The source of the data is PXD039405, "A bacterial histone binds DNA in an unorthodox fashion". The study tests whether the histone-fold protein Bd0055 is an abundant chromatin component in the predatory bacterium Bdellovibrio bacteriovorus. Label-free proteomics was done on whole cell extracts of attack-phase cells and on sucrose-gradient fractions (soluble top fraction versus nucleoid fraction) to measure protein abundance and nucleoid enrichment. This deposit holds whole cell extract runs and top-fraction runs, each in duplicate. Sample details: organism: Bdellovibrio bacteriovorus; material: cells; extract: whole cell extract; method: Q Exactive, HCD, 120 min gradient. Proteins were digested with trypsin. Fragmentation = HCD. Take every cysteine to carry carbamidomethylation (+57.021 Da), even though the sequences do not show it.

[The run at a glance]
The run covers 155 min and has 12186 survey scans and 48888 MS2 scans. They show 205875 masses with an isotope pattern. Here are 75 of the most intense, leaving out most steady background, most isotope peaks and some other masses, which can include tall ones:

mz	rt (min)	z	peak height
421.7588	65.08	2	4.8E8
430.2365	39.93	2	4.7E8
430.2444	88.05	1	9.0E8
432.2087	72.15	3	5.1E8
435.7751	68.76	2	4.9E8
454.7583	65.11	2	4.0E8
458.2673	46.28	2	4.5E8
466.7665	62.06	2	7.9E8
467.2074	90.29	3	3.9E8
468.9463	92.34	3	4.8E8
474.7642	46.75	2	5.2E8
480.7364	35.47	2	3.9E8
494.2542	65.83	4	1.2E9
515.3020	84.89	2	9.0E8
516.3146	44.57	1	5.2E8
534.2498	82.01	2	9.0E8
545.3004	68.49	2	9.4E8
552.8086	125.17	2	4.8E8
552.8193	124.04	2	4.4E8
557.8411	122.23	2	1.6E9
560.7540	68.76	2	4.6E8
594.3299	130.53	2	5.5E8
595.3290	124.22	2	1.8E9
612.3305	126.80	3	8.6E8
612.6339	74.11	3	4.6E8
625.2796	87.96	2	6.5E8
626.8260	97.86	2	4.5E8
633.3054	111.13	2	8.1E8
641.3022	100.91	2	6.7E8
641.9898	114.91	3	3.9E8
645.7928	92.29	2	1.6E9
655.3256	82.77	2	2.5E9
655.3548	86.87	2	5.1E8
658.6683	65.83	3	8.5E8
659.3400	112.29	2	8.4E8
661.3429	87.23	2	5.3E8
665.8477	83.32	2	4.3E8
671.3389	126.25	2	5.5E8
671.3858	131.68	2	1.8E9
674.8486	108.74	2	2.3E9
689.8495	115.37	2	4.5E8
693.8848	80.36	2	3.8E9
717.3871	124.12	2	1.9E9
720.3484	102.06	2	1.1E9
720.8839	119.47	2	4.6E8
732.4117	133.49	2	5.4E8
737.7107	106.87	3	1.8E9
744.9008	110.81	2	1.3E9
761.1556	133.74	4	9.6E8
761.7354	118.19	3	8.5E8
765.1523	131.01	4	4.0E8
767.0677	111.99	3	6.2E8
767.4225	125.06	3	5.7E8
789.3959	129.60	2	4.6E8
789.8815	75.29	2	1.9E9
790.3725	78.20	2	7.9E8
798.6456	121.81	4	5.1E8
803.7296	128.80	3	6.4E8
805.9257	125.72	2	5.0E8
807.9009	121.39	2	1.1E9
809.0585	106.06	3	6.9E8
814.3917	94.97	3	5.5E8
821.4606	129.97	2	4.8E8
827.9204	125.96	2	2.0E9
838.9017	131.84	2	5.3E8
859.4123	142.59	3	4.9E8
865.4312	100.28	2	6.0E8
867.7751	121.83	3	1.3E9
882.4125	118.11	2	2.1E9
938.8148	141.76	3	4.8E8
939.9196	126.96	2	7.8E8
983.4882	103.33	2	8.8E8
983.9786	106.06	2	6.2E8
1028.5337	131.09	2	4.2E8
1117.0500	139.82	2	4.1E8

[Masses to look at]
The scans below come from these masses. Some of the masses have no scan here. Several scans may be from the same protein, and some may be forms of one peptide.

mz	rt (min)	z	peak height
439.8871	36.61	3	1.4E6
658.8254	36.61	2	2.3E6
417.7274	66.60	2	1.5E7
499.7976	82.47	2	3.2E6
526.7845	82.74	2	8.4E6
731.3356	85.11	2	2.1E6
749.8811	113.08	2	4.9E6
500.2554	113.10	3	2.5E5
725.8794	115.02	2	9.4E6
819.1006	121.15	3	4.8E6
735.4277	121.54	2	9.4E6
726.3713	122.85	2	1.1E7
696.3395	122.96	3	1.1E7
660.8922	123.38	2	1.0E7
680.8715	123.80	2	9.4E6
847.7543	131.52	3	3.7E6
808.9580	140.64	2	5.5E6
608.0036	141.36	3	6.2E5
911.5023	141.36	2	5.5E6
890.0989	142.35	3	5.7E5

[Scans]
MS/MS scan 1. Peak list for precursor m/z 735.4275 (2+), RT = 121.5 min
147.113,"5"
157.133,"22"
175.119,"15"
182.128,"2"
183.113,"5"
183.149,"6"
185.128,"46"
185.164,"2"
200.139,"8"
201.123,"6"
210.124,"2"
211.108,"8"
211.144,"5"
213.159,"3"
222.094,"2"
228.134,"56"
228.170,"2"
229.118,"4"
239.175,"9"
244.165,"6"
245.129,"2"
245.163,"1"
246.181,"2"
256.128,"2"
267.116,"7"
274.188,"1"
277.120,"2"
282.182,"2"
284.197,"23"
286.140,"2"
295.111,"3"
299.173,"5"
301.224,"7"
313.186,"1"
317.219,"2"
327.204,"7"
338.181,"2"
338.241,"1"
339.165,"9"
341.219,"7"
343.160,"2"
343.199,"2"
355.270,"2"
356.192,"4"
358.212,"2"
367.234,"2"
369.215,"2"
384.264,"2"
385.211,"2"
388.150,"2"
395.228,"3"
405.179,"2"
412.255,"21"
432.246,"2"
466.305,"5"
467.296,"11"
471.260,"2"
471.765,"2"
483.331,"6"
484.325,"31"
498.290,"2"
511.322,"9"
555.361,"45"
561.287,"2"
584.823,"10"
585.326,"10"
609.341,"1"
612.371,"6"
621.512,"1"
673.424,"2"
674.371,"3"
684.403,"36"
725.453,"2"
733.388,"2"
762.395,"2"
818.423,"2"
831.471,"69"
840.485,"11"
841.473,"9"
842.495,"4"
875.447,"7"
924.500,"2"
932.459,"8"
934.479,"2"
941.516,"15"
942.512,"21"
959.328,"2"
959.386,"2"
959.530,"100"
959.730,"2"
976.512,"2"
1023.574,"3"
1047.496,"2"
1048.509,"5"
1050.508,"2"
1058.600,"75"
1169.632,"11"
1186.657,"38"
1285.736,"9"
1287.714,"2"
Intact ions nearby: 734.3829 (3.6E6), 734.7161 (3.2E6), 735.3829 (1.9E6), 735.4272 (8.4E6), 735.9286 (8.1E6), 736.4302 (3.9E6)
Fragment matches: {"y1 +R": 175.119, "y2 +V": 274.188, "y4 +PL": 484.325, "y5 +A": 555.361, "y6 +E": 684.403, "y7 +F": 831.471, "y8 +Q": 959.530, "y9 +V": 1058.600, "y10 +Q": 1186.657, "y11 +V": 1285.736, "b2 +AL": 185.128, "b3 +V": 284.197, "b4 +Q": 412.255, "b5 +V": 511.322, "y4-NH3": 467.296, "y8-H2O": 941.516, "y8-NH3": 942.512, "y8-H2O²⁺": 471.260, "y10-NH3": 1169.632, "y10-H2O²⁺": 584.823, "b4-NH3": 395.228, "a2": 157.133, "a4": 384.264, "a5": 483.331, "internal PL-CO": 183.149, "internal LV-CO": 185.164, "internal VQ-CO": 200.139, "internal PL": 211.144, "internal LV": 213.159, "internal VQ": 228.134, "internal FE": 277.120, "internal APL": 282.182, "internal VQV": 327.204, "internal LVQ": 341.219, "internal QVQ": 356.192, "internal QFE": 405.179, "y10-H2O²⁺ iso1": 585.326}
Proposed peptide: ALVQVQFEAPLVR
Match confidence: high, 99%
From: GTP cyclohydrolase FolE2 (folE2, Q6MKE9)

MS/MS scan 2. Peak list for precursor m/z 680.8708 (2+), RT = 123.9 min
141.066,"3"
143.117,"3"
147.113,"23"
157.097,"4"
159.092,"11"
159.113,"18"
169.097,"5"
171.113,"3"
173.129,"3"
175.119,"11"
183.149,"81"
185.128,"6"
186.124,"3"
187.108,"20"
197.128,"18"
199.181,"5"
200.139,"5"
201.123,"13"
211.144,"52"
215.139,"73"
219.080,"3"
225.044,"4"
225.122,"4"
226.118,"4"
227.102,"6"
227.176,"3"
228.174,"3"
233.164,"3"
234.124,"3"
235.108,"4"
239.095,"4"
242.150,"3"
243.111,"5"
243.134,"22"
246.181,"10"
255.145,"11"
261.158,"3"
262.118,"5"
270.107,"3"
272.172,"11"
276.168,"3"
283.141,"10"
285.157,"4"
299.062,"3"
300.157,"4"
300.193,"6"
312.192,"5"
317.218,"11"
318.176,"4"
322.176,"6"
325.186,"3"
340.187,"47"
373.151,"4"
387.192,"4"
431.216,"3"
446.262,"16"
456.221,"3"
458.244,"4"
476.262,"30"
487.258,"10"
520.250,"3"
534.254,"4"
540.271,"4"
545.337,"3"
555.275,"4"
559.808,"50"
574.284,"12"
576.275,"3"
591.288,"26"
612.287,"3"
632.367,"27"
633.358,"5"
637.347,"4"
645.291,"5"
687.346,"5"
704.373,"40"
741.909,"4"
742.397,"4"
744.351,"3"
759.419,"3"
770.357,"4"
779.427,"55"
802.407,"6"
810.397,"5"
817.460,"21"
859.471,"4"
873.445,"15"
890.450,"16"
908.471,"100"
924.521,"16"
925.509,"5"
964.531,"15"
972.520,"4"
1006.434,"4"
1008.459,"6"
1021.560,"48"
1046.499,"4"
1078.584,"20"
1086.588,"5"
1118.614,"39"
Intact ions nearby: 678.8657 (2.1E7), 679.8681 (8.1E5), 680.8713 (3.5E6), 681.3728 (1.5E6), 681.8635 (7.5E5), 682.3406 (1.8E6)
Fragment matches: {"y1 +K": 147.113, "y2 +V": 246.181, "y3 +A": 317.218, "y4 +E": 446.262, "y5 +V": 545.337, "y6 +S": 632.367, "y7 +F": 779.427, "y8 +E": 908.471, "y9 +L": 1021.560, "y10 +P": 1118.614, "y10²⁺": 559.808, "b2 +EL": 243.134, "b3 +P": 340.187, "y3-NH3": 300.193, "y8-H2O": 890.450, "b2-H2O": 225.122, "b3-H2O": 322.176, "a2": 215.139, "a3": 312.192, "internal AV-CO": 143.117, "internal SV-CO": 159.113, "internal SV-H2O": 169.097, "internal AV": 171.113, "internal LP-CO": 183.149, "internal SV": 187.108, "internal LP": 211.144, "internal FS": 235.108, "internal VEA": 300.157, "internal PLEF": 487.258, "internal PLEFS": 574.284}
Proposed peptide: ELPLEFSVEAVK
Match confidence: high, 99%
From: ABC transporter permease (sufB, Q6MRA6)

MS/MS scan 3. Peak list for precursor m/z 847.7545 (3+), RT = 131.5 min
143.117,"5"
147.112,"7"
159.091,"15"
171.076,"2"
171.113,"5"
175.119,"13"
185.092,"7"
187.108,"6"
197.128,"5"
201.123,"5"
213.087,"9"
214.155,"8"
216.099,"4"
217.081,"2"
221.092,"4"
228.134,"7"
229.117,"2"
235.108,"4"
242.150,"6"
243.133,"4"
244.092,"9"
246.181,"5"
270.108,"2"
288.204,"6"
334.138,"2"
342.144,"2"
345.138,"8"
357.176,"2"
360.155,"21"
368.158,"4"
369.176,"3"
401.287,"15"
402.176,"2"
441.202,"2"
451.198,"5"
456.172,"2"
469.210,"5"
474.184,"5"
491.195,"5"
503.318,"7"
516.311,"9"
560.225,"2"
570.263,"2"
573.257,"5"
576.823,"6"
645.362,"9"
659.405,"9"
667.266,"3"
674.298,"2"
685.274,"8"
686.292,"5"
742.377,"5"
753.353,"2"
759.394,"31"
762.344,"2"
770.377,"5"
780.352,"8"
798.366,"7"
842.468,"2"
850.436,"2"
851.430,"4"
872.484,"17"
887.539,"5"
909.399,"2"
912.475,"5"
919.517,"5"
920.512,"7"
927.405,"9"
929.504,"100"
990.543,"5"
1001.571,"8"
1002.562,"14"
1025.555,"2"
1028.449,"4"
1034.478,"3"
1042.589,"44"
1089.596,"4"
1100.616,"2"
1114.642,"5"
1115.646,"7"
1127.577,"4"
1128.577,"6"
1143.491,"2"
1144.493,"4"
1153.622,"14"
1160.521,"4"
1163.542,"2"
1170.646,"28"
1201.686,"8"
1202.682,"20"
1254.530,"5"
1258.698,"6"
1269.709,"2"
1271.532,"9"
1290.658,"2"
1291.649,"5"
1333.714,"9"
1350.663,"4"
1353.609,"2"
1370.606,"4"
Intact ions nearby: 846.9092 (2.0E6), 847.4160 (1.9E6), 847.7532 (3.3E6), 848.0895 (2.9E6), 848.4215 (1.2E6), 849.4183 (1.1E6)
Fragment matches: {"y1 +R": 175.119, "y2 +I": 288.204, "y3 +I": 401.287, "y4 +D": 516.311, "y5 +E": 645.362, "y6 +N": 759.394, "y7 +L": 872.484, "y8 +G": 929.504, "y9 +L": 1042.589, "y10 +Q": 1170.646, "y11 +V": 1269.709, "b2 +YG": 221.092, "b3 +F": 368.158, "b4 +T": 469.210, "b5 +T": 570.263, "b6 +D": 685.274, "b7 +I": 798.366, "b8 +E": 927.405, "b9 +T": 1028.449, "b10 +D": 1143.491, "b11 +Q": 1271.532, "b12 +V": 1370.606, "y6-NH3": 742.377, "y8-NH3": 912.475, "y9-NH3": 1025.555, "y10-NH3": 1153.622, "y10-H2O²⁺": 576.823, "b4-H2O": 451.198, "b6-H2O": 667.266, "b7-H2O": 780.352, "b8-H2O": 909.399, "b11-NH3": 1254.530, "b12-NH3": 1353.609, "internal LG-CO": 143.117, "internal LG": 171.113, "internal DI-CO": 201.123, "internal QL-CO": 214.155, "internal DQ-CO": 216.099, "internal TD": 217.081, "internal QV": 228.134, "internal DI": 229.117, "internal QL": 242.150, "internal IE": 243.133, "internal DQ": 244.092, "internal TDQ": 345.138, "internal LNE": 357.176, "internal ETDQ": 474.184, "b10 iso1": 1144.493}
Proposed peptide: YGFTTDIETDQVQLGLNEDIIR via the M+1 peak
Match confidence: high, 99%
From: ABC transporter permease (sufB, Q6MRA6)

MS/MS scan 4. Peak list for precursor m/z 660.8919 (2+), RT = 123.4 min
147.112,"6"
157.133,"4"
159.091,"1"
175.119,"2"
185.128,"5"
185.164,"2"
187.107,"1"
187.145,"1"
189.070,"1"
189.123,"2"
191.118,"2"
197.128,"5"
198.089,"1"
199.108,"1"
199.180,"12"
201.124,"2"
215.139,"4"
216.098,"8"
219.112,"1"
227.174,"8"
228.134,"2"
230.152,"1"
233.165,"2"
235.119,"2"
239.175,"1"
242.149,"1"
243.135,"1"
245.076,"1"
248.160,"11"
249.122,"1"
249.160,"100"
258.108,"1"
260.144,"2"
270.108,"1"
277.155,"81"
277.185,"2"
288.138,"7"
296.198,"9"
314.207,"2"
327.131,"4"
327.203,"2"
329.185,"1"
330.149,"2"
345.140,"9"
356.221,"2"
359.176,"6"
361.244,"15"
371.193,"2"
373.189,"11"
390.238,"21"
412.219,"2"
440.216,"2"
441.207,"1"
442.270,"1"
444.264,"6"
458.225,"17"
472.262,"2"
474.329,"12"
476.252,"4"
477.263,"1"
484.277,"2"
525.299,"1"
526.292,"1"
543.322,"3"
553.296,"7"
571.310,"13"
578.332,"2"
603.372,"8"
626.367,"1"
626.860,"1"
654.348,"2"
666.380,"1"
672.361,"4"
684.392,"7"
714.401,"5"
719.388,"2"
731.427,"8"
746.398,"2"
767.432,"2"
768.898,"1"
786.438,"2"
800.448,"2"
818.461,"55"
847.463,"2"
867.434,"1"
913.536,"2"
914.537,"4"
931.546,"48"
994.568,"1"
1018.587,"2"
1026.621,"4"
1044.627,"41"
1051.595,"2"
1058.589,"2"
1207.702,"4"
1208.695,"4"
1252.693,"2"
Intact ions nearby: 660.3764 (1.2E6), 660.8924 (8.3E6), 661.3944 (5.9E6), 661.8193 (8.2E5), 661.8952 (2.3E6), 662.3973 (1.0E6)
Fragment matches: {"y1 +K": 147.112, "y2 +T": 248.160, "y3 +L": 361.244, "y4 +L": 474.329, "y5 +E": 603.372, "y6 +Q": 731.427, "y7 +S": 818.461, "y8 +L": 931.546, "y9 +L": 1044.627, "y10 +Y": 1207.702, "b2 +LY": 277.155, "b3 +L": 390.238, "b7": 847.463, "y2-H2O": 230.152, "y6-NH3": 714.401, "y7-H2O": 800.448, "y8-H2O": 913.536, "y9-H2O": 1026.621, "a2": 249.160, "internal LT-CO": 187.145, "internal LT-H2O": 197.128, "internal SQ-H2O": 198.089, "internal LL-CO": 199.180, "internal LS": 201.124, "internal LT": 215.139, "internal SQ": 216.098, "internal LL": 227.174, "internal EL": 243.135, "internal QE": 258.108, "internal LLS-H2O": 296.198, "internal LLS": 314.207, "internal SQE-H2O": 327.131, "internal SQE": 345.140, "internal QEL": 371.193, "internal LSQE": 458.225, "internal QELL": 484.277, "y10 iso1": 1208.695}
Proposed peptide: LYLLSQELLTK
Match confidence: high, 99%
From: GTP cyclohydrolase FolE2 (folE2, Q6MKE9)

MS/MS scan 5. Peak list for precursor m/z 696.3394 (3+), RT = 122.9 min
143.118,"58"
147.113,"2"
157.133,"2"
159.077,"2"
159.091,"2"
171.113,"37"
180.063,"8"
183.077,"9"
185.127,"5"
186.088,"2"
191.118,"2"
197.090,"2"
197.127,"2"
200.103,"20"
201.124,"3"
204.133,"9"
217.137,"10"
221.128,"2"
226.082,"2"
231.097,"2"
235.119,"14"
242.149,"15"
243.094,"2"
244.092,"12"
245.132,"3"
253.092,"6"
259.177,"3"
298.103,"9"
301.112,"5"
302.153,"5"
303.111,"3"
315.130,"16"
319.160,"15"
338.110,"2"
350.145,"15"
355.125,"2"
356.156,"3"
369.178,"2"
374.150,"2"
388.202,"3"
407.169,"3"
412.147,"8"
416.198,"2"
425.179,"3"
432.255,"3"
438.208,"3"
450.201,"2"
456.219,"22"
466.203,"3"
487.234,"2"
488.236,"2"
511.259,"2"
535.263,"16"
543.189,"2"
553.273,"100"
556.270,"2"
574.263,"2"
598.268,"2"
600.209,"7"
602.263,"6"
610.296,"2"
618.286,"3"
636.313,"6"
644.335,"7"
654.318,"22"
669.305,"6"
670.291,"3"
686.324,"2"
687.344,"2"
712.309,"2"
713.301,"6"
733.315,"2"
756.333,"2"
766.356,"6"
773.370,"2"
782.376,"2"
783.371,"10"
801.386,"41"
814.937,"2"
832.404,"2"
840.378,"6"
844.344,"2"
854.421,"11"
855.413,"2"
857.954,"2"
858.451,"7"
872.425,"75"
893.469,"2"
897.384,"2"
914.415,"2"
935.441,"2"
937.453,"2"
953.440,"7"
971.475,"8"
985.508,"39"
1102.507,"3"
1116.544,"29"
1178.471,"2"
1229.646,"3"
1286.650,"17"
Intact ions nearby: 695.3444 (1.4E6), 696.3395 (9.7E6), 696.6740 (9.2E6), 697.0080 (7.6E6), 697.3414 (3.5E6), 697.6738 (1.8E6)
Fragment matches: {"y1 +K": 147.113, "y2 +G": 204.133, "y3 +D": 319.160, "y4 +H": 456.219, "y5 +P": 553.273, "y6 +T": 654.318, "y7 +F": 801.386, "y8 +A": 872.425, "y9 +I": 985.508, "y10 +M": 1116.544, "y12 +GL": 1286.650, "b2 +GI": 171.113, "b3 +A": 242.149, "b6 +QDA": 556.270, "b12": 1102.507, "y4-H2O": 438.208, "y5-H2O": 535.263, "y6-H2O": 636.313, "y7-H2O": 783.371, "y8-H2O": 854.421, "b11-H2O": 953.440, "a2": 143.118, "internal IA-CO": 157.133, "internal IA": 185.127, "internal AGG": 186.088, "internal AQ": 200.103, "internal LM-CO": 217.137, "internal PH": 235.119, "internal QD": 244.092, "internal LM": 245.132, "internal HD": 253.092, "internal DAGG": 301.112, "internal MGL": 302.153, "internal GGMG": 303.111, "internal AQD": 315.130, "internal PHD": 350.145, "internal PHDG": 407.169}
Proposed peptide: GIAQDAGGMGLMIAFTPHDGK
Match confidence: high, 99%
From: Acetylornithine/succinyldiaminopimelate aminotransferase (argD, Q6MRF9)

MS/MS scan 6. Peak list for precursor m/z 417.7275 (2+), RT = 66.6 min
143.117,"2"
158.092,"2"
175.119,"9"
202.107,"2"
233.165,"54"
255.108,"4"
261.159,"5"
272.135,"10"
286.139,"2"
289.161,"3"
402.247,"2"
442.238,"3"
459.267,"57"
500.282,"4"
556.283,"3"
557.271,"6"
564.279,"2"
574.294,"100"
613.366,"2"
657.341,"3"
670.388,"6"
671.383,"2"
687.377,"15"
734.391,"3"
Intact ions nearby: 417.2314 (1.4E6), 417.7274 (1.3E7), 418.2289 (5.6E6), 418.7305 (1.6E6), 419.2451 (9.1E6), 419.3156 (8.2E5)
Fragment matches: {"y1 +R": 175.119, "y2 +N": 289.161, "y3 +L": 402.247, "y4 +G": 459.267, "y5 +D": 574.294, "y6 +I": 687.377, "b2 +FI": 261.159, "y1-NH3": 158.092, "y2-NH3": 272.135, "y4-NH3": 442.238, "y5-H2O": 556.283, "y5-NH3": 557.271, "a2": 233.165, "internal IDG": 286.139}
Proposed peptide: FIDGLNR
Match confidence: low, 50%
Close rivals: FIDGINR (low, 50%)
These differ only by I and L, which have the same mass.
From: Acetylornithine/succinyldiaminopimelate aminotransferase (argD, Q6MRF9)

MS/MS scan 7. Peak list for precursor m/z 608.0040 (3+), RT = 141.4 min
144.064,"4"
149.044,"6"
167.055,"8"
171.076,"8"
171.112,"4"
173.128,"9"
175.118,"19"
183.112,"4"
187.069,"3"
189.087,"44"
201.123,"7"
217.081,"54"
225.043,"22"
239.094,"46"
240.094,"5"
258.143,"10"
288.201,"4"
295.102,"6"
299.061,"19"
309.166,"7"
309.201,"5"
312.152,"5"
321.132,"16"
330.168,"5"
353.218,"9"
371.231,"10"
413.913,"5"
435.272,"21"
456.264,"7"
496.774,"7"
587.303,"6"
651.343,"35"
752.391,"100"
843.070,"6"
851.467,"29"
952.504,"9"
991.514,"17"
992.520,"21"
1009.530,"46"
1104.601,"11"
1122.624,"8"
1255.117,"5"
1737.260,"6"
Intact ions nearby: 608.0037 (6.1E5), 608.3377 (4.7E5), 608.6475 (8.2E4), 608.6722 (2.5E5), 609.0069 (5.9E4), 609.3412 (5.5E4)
Fragment matches: {"y1 +R": 175.118, "y2 +L": 288.201, "y3 +F": 435.272, "y5 +SE": 651.343, "y6 +T": 752.391, "y7 +V": 851.467, "y8 +T": 952.504, "y9 +G": 1009.530, "y10 +L": 1122.624, "b2 +SE": 217.081, "b3 +L": 330.168, "b6 +SLG": 587.303, "y9-H2O": 991.514, "y9-NH3": 992.520, "y10-H2O": 1104.601, "b3-H2O": 312.152, "a2": 189.087, "internal LG": 171.112, "internal LS-CO": 173.128, "internal LS-H2O": 183.112, "internal LS": 201.123, "internal SLG": 258.143, "internal LSLG": 371.231}
Proposed peptide: SELSLGLLGTVTSEFLR
Match confidence: high, 99%
From: GTP cyclohydrolase FolE2 (folE2, Q6MKE9)

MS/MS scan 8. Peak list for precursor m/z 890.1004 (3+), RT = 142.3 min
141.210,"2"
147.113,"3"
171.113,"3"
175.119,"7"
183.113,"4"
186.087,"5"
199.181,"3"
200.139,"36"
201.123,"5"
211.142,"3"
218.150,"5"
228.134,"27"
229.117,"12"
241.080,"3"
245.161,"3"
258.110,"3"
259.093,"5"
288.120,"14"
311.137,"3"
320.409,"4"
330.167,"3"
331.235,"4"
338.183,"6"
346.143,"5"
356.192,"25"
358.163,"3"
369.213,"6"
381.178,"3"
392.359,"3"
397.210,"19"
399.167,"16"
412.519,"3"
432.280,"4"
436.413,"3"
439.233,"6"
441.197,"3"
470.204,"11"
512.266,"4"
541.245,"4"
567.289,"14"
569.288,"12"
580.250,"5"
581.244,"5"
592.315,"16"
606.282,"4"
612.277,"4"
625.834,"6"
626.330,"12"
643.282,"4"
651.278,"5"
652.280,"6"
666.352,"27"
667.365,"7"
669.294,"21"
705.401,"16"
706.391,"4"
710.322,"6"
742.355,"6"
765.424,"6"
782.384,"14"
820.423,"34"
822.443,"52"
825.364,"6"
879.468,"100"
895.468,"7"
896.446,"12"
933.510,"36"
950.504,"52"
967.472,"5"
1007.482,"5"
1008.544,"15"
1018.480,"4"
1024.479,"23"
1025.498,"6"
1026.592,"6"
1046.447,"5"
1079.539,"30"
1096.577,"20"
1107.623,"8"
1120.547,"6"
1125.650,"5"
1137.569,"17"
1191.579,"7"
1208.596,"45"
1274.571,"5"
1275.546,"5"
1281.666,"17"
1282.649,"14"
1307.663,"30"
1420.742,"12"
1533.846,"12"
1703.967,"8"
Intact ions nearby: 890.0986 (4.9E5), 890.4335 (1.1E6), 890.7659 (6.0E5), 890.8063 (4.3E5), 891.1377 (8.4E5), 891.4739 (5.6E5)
Fragment matches: {"y1 +K": 147.113, "y2 +A": 218.150, "y3 +I": 331.235, "y4 +T": 432.280, "y5 +C": 592.315, "y6 +I": 705.401, "y7 +D": 820.423, "y8 +I": 933.510, "y9 +Y": 1096.577, "y11 +GQ": 1281.666, "b3 +TGE": 288.120, "b6 +YFA": 669.294, "b9 +FET": 1046.447, "b11 +LD": 1274.571, "y2-H2O": 200.139, "y2-NH3": 201.123, "y9-NH3": 1079.539, "b5-H2O": 580.250, "b6-H2O": 651.278, "internal TLD": 330.167}
Proposed peptide: TGEYFAFETLDIGQYIDICTIAK
Match confidence: high, 99%
From: Acetylornithine/succinyldiaminopimelate aminotransferase (argD, Q6MRF9)

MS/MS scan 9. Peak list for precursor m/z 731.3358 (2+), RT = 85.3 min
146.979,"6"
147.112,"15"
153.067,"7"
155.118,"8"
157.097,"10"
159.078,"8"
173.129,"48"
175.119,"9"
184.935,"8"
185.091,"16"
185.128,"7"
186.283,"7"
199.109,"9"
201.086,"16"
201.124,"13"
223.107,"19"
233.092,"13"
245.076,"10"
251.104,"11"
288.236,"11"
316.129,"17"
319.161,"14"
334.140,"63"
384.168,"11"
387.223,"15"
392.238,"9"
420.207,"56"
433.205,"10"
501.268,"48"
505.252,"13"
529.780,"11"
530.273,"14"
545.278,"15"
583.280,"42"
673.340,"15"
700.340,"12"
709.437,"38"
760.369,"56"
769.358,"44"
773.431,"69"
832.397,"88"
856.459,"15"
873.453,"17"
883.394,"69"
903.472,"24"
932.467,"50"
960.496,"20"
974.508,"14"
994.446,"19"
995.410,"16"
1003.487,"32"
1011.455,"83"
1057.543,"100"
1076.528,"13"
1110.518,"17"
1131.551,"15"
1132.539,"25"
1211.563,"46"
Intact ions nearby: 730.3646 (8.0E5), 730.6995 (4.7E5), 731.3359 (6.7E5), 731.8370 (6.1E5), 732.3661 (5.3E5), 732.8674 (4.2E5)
Fragment matches: {"y1 +K": 147.112, "y3 +GD": 319.161, "y4 +T": 420.207, "y5 +Y": 583.280, "y6 +W": 769.358, "y7 +N": 883.394, "y8 +Q": 1011.455, "y9 +V": 1110.518, "y10 +T": 1211.563, "b2 +YS": 251.104, "b2-H2O": 233.092, "b3-H2O": 334.140, "b4-H2O": 433.205, "a2": 223.107}
Proposed peptide: YSTVQNWYTGDK
Match confidence: high, 99%
From: ABC transporter permease (sufB, Q6MRA6)
Looks chimeric with: NRIDEFGVAEPSISQQGANR (3+, m/z 730.03): y1 175.119, y5 545.278, y6 673.340, y7 760.369, b7 832.397, y8 873.453, y10 1057.543

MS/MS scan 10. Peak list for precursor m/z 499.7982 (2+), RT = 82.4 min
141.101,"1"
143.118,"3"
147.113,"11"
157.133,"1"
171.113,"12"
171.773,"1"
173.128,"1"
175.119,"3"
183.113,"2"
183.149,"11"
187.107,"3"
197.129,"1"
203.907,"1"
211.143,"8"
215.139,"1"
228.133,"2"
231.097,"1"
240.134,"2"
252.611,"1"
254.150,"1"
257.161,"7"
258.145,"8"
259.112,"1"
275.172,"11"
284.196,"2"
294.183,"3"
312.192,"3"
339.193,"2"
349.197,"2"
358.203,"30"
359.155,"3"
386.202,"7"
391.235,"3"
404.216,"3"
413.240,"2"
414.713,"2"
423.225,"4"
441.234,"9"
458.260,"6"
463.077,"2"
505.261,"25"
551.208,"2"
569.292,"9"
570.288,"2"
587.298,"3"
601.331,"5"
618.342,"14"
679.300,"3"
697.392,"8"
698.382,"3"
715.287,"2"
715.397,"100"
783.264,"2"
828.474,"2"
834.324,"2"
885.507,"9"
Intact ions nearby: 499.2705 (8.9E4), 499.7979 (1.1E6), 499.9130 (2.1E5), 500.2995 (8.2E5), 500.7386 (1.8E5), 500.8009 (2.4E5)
Fragment matches: {"y1 +K": 147.113, "y2 +Q": 275.172, "y3 +E": 404.216, "y4 +T": 505.261, "y5 +L": 618.342, "y6 +P": 715.397, "y6²⁺": 358.203, "y7 +I": 828.474, "y8 +G": 885.507, "b2 +LG": 171.113, "b3 +I": 284.196, "y2-H2O": 257.161, "y2-NH3": 258.145, "y3-H2O": 386.202, "y6-H2O": 697.392, "y6-H2O²⁺": 349.197, "a2": 143.118, "internal IP-CO": 183.149, "internal LT-H2O": 197.129, "internal IP": 211.143, "internal LT": 215.139, "internal TE": 231.097, "internal PLT-H2O": 294.183, "internal PLT": 312.192, "internal TEQ": 359.155, "internal PLTE": 441.234, "internal PLTEQ": 569.292}
Proposed peptide: LGIPLTEQK
Match confidence: high, 99%
From: ABC transporter permease (sufB, Q6MRA6)

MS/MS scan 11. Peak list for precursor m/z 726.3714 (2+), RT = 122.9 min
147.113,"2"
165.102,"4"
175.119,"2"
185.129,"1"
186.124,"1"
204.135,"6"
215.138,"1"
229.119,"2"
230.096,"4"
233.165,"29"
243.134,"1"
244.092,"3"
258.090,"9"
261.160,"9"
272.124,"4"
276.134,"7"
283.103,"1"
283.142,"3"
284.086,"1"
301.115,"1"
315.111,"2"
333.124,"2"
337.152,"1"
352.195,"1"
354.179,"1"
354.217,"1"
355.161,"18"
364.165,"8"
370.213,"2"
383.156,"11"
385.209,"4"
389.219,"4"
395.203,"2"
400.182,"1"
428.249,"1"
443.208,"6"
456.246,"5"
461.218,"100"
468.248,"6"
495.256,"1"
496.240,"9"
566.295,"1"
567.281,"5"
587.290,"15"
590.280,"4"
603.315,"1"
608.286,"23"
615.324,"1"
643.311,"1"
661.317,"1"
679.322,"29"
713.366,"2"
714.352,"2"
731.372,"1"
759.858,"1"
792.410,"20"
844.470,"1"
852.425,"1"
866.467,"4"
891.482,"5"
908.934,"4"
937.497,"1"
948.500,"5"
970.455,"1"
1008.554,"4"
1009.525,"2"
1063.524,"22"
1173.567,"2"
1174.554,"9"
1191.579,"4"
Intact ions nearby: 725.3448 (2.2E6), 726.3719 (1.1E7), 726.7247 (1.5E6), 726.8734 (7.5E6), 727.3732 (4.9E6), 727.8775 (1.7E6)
Fragment matches: {"y1 +K": 147.113, "y2 +G": 204.135, "y3 +C": 364.165, "y4 +P": 461.218, "y5 +F": 608.286, "y6 +A": 679.322, "y7 +I": 792.410, "y8 +V": 891.482, "y9 +G": 948.500, "y10 +N[+0.9840]": 1063.524, "y11 +Q": 1191.579, "b2 +LF": 261.160, "b3 +Q": 389.219, "y2-H2O": 186.124, "y4-H2O": 443.208, "y11-NH3": 1174.554, "y12-NH3²⁺": 661.317, "b6-NH3": 643.311, "a2": 233.165, "internal IA": 185.129, "internal PC-CO": 230.096, "internal QN[+0.9840]": 244.092, "internal PC": 258.090, "internal N[+0.9840]GV": 272.124, "internal FQ": 276.134, "internal QN[+0.9840]G": 301.115, "internal PCG": 315.111, "internal N[+0.9840]GVI": 385.209, "internal QN[+0.9840]GV": 400.182}
Proposed peptide: LFQN[+0.9840]GVIAFPCGK
Match confidence: high, 99%
From: Acetylornithine/succinyldiaminopimelate aminotransferase (argD, Q6MRF9)

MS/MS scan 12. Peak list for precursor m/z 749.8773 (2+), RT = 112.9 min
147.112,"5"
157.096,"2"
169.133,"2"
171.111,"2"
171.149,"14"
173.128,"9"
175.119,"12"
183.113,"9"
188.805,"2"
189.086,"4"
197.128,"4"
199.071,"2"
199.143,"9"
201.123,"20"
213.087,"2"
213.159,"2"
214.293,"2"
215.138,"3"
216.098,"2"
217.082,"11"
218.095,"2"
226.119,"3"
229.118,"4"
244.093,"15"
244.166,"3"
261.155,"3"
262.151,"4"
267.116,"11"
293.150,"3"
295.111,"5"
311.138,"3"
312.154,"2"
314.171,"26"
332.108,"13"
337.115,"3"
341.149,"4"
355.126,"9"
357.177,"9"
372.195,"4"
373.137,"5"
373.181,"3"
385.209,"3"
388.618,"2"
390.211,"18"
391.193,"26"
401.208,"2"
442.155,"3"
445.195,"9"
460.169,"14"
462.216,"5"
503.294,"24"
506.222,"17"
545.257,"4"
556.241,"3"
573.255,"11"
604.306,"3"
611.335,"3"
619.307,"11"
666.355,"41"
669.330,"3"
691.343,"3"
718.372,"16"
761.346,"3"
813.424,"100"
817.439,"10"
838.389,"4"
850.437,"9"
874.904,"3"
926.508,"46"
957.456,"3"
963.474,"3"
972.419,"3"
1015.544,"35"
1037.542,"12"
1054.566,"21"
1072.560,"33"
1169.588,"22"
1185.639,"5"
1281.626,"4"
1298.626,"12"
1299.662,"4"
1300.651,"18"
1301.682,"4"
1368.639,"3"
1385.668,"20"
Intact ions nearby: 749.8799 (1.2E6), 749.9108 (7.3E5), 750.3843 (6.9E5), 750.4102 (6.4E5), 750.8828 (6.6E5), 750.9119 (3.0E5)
Fragment matches: {"y1 +R": 175.119, "y2 +S": 262.151, "y3 +Q": 390.211, "y4 +L": 503.294, "y5 +Y": 666.355, "y6 +F": 813.424, "y7 +I": 926.508, "y8 +Q": 1054.566, "y9 +D": 1169.588, "y10 +E": 1298.626, "y11 +S": 1385.668, "b2 +IS": 201.123, "b4 +ED": 445.195, "b5 +Q": 573.255, "y3-H2O": 372.195, "y3-NH3": 373.181, "y8-NH3": 1037.542, "y11-NH3": 1368.639, "b2-H2O": 183.113, "b3-H2O": 312.154, "a2": 173.128, "a5": 545.257, "internal SE-CO": 189.086, "internal SE-H2O": 199.071, "internal QS": 216.098, "internal SE": 217.082, "internal DQ": 244.093, "internal FY": 311.138, "internal SED": 332.108, "internal EDQ-H2O": 355.126, "internal DQI": 357.177, "internal EDQ": 373.137, "internal SEDQ": 460.169}
Proposed peptide: ISEDQIFYLQSR
Match confidence: high, 99%
From: ABC transporter permease (sufB, Q6MRA6)
Looks chimeric with: VVDLGPTVVLDSER (2+, m/z 749.91): b2 199.143, b3 314.171, y3 391.193, y4 506.222, y5 619.307, y6 718.372, y7 817.439, y9 1015.544, y10 1072.560, y11 1185.639

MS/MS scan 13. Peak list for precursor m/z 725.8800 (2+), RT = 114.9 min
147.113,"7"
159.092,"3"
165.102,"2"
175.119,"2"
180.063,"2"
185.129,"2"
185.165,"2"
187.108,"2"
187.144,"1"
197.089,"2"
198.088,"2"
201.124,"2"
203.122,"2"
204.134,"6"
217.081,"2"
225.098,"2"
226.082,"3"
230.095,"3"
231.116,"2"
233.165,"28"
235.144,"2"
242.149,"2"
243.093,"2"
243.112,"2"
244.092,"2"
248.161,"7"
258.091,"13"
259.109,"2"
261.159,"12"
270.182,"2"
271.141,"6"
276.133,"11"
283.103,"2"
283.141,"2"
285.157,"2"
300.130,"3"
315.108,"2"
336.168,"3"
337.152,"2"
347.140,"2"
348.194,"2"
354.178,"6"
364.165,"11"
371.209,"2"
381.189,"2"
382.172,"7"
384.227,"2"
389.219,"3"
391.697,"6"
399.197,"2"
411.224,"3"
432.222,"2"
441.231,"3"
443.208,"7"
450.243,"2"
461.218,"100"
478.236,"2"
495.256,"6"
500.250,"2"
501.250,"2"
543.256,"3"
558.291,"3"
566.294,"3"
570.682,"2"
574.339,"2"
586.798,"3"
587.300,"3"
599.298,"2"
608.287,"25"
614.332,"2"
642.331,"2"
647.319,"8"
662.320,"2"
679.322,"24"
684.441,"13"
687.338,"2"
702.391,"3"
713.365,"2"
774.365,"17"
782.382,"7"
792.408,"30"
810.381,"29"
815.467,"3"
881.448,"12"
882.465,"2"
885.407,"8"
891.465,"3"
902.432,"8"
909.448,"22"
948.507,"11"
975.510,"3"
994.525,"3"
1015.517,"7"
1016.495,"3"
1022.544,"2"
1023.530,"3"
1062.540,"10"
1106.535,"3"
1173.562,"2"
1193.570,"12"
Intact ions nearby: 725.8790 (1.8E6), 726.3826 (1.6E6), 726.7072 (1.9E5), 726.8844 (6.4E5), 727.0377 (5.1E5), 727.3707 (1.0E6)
Compared with scan 11, this peptide measures about 0.98 Da lighter. The peaks in common include scan 11's b3, y1, y2, y3, y4, y5, y6 and y7. Shifted by that mass: scan 11's y10 to 1062.540.
Fragment matches: {"y1 +K": 147.113, "y2 +G": 204.134, "y3 +C": 364.165, "y4 +P": 461.218, "y5 +F": 608.287, "y6 +A": 679.322, "y7 +I": 792.408, "y10 +NGV": 1062.540, "b2 +LF": 261.159, "b3 +Q": 389.219, "y2-NH3": 187.108, "y3-NH3": 347.140, "y4-H2O": 443.208, "y11-NH3": 1173.562, "b3-H2O": 371.209, "b5-NH3": 543.256, "b6-NH3": 642.331, "a2": 233.165, "internal IA": 185.129, "internal PC-CO": 230.095, "internal PC": 258.091, "internal GVI": 270.182, "internal NGV": 271.141, "internal FQ": 276.133, "internal QNG": 300.130, "internal NGVI": 384.227, "internal QNGV": 399.197}
Proposed peptide: LFQNGVIAFPCGK
Match confidence: high, 99%
From: Acetylornithine/succinyldiaminopimelate aminotransferase (argD, Q6MRF9)

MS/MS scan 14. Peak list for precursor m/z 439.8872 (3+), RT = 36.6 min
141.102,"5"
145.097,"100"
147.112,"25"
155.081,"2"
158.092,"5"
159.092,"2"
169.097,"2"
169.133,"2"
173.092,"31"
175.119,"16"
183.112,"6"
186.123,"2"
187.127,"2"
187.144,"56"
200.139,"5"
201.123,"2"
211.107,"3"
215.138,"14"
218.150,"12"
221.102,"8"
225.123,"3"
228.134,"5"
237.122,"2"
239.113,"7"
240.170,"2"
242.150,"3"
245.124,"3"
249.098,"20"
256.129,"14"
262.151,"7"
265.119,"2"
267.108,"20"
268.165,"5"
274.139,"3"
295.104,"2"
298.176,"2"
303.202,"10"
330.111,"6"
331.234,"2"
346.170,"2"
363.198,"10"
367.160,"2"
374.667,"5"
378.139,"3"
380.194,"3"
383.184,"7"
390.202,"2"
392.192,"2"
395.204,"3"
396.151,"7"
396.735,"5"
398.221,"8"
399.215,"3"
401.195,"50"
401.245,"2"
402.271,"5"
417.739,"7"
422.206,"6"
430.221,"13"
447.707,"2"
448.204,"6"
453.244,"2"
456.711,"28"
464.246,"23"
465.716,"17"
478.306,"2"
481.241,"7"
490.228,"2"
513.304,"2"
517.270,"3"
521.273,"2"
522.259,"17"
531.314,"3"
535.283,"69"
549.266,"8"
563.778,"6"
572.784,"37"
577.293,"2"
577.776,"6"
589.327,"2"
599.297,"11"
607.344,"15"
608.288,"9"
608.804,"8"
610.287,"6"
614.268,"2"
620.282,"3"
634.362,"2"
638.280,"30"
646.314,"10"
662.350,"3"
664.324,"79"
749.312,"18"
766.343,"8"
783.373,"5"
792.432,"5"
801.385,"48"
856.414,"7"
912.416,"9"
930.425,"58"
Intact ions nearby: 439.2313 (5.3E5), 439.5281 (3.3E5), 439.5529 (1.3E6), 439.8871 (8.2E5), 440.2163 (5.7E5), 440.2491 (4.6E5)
Fragment matches: {"y1 +R": 175.119, "y2 +S": 262.151, "y3 +T": 363.198, "y4 +T": 464.246, "y5 +A": 535.283, "y6 +E": 664.324, "y7 +H": 801.385, "y7²⁺": 401.195, "y8 +E": 930.425, "y8²⁺": 465.716, "y9²⁺ +I": 522.259, "y10²⁺ +T": 572.784, "b2 +TA": 173.092, "b3 +T": 274.139, "y1-NH3": 158.092, "y2-NH3": 245.124, "y3-NH3": 346.170, "y5-H2O": 517.270, "y6-H2O": 646.314, "y7-H2O": 783.373, "y7-H2O²⁺": 392.192, "y8-H2O": 912.416, "y8-H2O²⁺": 456.711, "y10-H2O²⁺": 563.778, "y11-H2O²⁺": 599.297, "b2-H2O": 155.081, "b3-H2O": 256.129, "a2": 145.097, "internal TI-CO": 187.144, "internal TI": 215.138, "internal EH-CO": 239.113, "internal EH-H2O": 249.098, "internal EH": 267.108, "internal EHE-H2O": 378.139, "internal IEH": 380.194, "internal EHE": 396.151, "internal TIEH": 481.241}
Proposed peptide: TATIEHEATTSR via the M+1 peak
Match confidence: fairly high, 95%
From: ABC transporter permease (sufB, Q6MRA6)

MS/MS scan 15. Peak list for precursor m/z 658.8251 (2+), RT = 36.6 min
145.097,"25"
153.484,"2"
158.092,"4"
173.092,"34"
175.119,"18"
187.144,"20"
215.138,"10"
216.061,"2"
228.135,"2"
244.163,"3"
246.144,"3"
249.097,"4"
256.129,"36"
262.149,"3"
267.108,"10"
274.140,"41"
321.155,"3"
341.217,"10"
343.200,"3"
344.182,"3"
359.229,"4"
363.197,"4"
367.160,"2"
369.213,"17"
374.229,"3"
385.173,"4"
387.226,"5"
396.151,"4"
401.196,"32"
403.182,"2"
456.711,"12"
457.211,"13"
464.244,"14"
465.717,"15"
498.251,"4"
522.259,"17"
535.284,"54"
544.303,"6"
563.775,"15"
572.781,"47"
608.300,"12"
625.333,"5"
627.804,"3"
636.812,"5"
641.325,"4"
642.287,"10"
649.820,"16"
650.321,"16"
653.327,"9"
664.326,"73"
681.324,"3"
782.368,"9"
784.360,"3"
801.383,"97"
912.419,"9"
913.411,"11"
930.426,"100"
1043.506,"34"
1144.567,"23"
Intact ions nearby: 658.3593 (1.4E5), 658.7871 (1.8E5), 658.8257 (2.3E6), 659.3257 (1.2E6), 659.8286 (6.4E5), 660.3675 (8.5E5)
Fragment matches: {"y1 +R": 175.119, "y2 +S": 262.149, "y3 +T": 363.197, "y4 +T": 464.244, "y5 +A": 535.284, "y6 +E": 664.326, "y7 +H": 801.383, "y7²⁺": 401.196, "y8 +E": 930.426, "y8²⁺": 465.717, "y9 +I": 1043.506, "y9²⁺": 522.259, "y10 +T": 1144.567, "y10²⁺": 572.781, "y11²⁺ +A": 608.300, "b2 +TA": 173.092, "b3 +T": 274.140, "b4 +I": 387.226, "b6 +EH": 653.327, "b7 +E": 782.368, "y1-NH3": 158.092, "y7-NH3": 784.360, "y8-H2O": 912.419, "y8-NH3": 913.411, "y8-H2O²⁺": 456.711, "y10-H2O²⁺": 563.775, "b3-H2O": 256.129, "b4-H2O": 369.213, "b5-H2O": 498.251, "a2": 145.097, "a3": 246.144, "a4": 359.229, "a6": 625.333, "precursor-H2O²⁺": 649.820, "internal TI-CO": 187.144, "internal TI": 215.138, "internal EH-H2O": 249.097, "internal EH": 267.108, "internal TIE": 344.182, "internal EHE": 396.151, "internal EATT": 403.182, "y8-H2O²⁺ iso1": 457.211, "precursor-H2O²⁺ iso1": 650.321}
Proposed peptide: TATIEHEATTSR
Match confidence: medium, 70%
Close rivals: TATLEHEATTSR (very low, 25%)
These differ only by I and L, which have the same mass.
From: ABC transporter permease (sufB, Q6MRA6)

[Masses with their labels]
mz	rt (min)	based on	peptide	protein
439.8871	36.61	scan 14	TATIEHEATTSR via the M+1 peak	sufB
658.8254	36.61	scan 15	TATIEHEATTSR (I or L uncertain)	sufB
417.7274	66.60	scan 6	FIDGLNR (I or L uncertain)	argD
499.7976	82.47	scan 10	LGIPLTEQK	sufB
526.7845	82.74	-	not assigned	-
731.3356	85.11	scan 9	YSTVQNWYTGDK	sufB
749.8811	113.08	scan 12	ISEDQIFYLQSR	sufB
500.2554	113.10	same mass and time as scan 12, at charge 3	ISEDQIFYLQSR	sufB
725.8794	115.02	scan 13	LFQNGVIAFPCGK	argD
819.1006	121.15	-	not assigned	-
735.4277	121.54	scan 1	ALVQVQFEAPLVR	folE2
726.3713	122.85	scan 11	LFQN[+0.9840]GVIAFPCGK	argD
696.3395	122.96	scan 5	GIAQDAGGMGLMIAFTPHDGK	argD
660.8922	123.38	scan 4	LYLLSQELLTK	folE2
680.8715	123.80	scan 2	ELPLEFSVEAVK	sufB
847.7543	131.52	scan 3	YGFTTDIETDQVQLGLNEDIIR via the M+1 peak	sufB
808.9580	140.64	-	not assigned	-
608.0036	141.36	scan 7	SELSLGLLGTVTSEFLR	folE2
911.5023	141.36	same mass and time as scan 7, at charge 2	SELSLGLLGTVTSEFLR	folE2
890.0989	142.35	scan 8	TGEYFAFETLDIGQYIDICTIAK	argD

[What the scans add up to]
- Scans 1, 4 and 7: 3 peptides of GTP cyclohydrolase FolE2 (folE2, Q6MKE9). These scans cover residues 67-94 and 103-115 of its 304 residues.
- Scans 2, 3, 9, 10, 12, 14 and 15: 6 peptides of ABC transporter permease (sufB, Q6MRA6). These scans cover residues 18-39, 116-124, 270-281, 418-441 and 463-474 of its 485 residues.
- Scans 5, 6, 8, 11 and 13: 4 peptides of Acetylornithine/succinyldiaminopimelate aminotransferase (argD, Q6MRF9). These scans cover residues 287-309, 368-374, 382-402 and 413-425 of its 458 residues.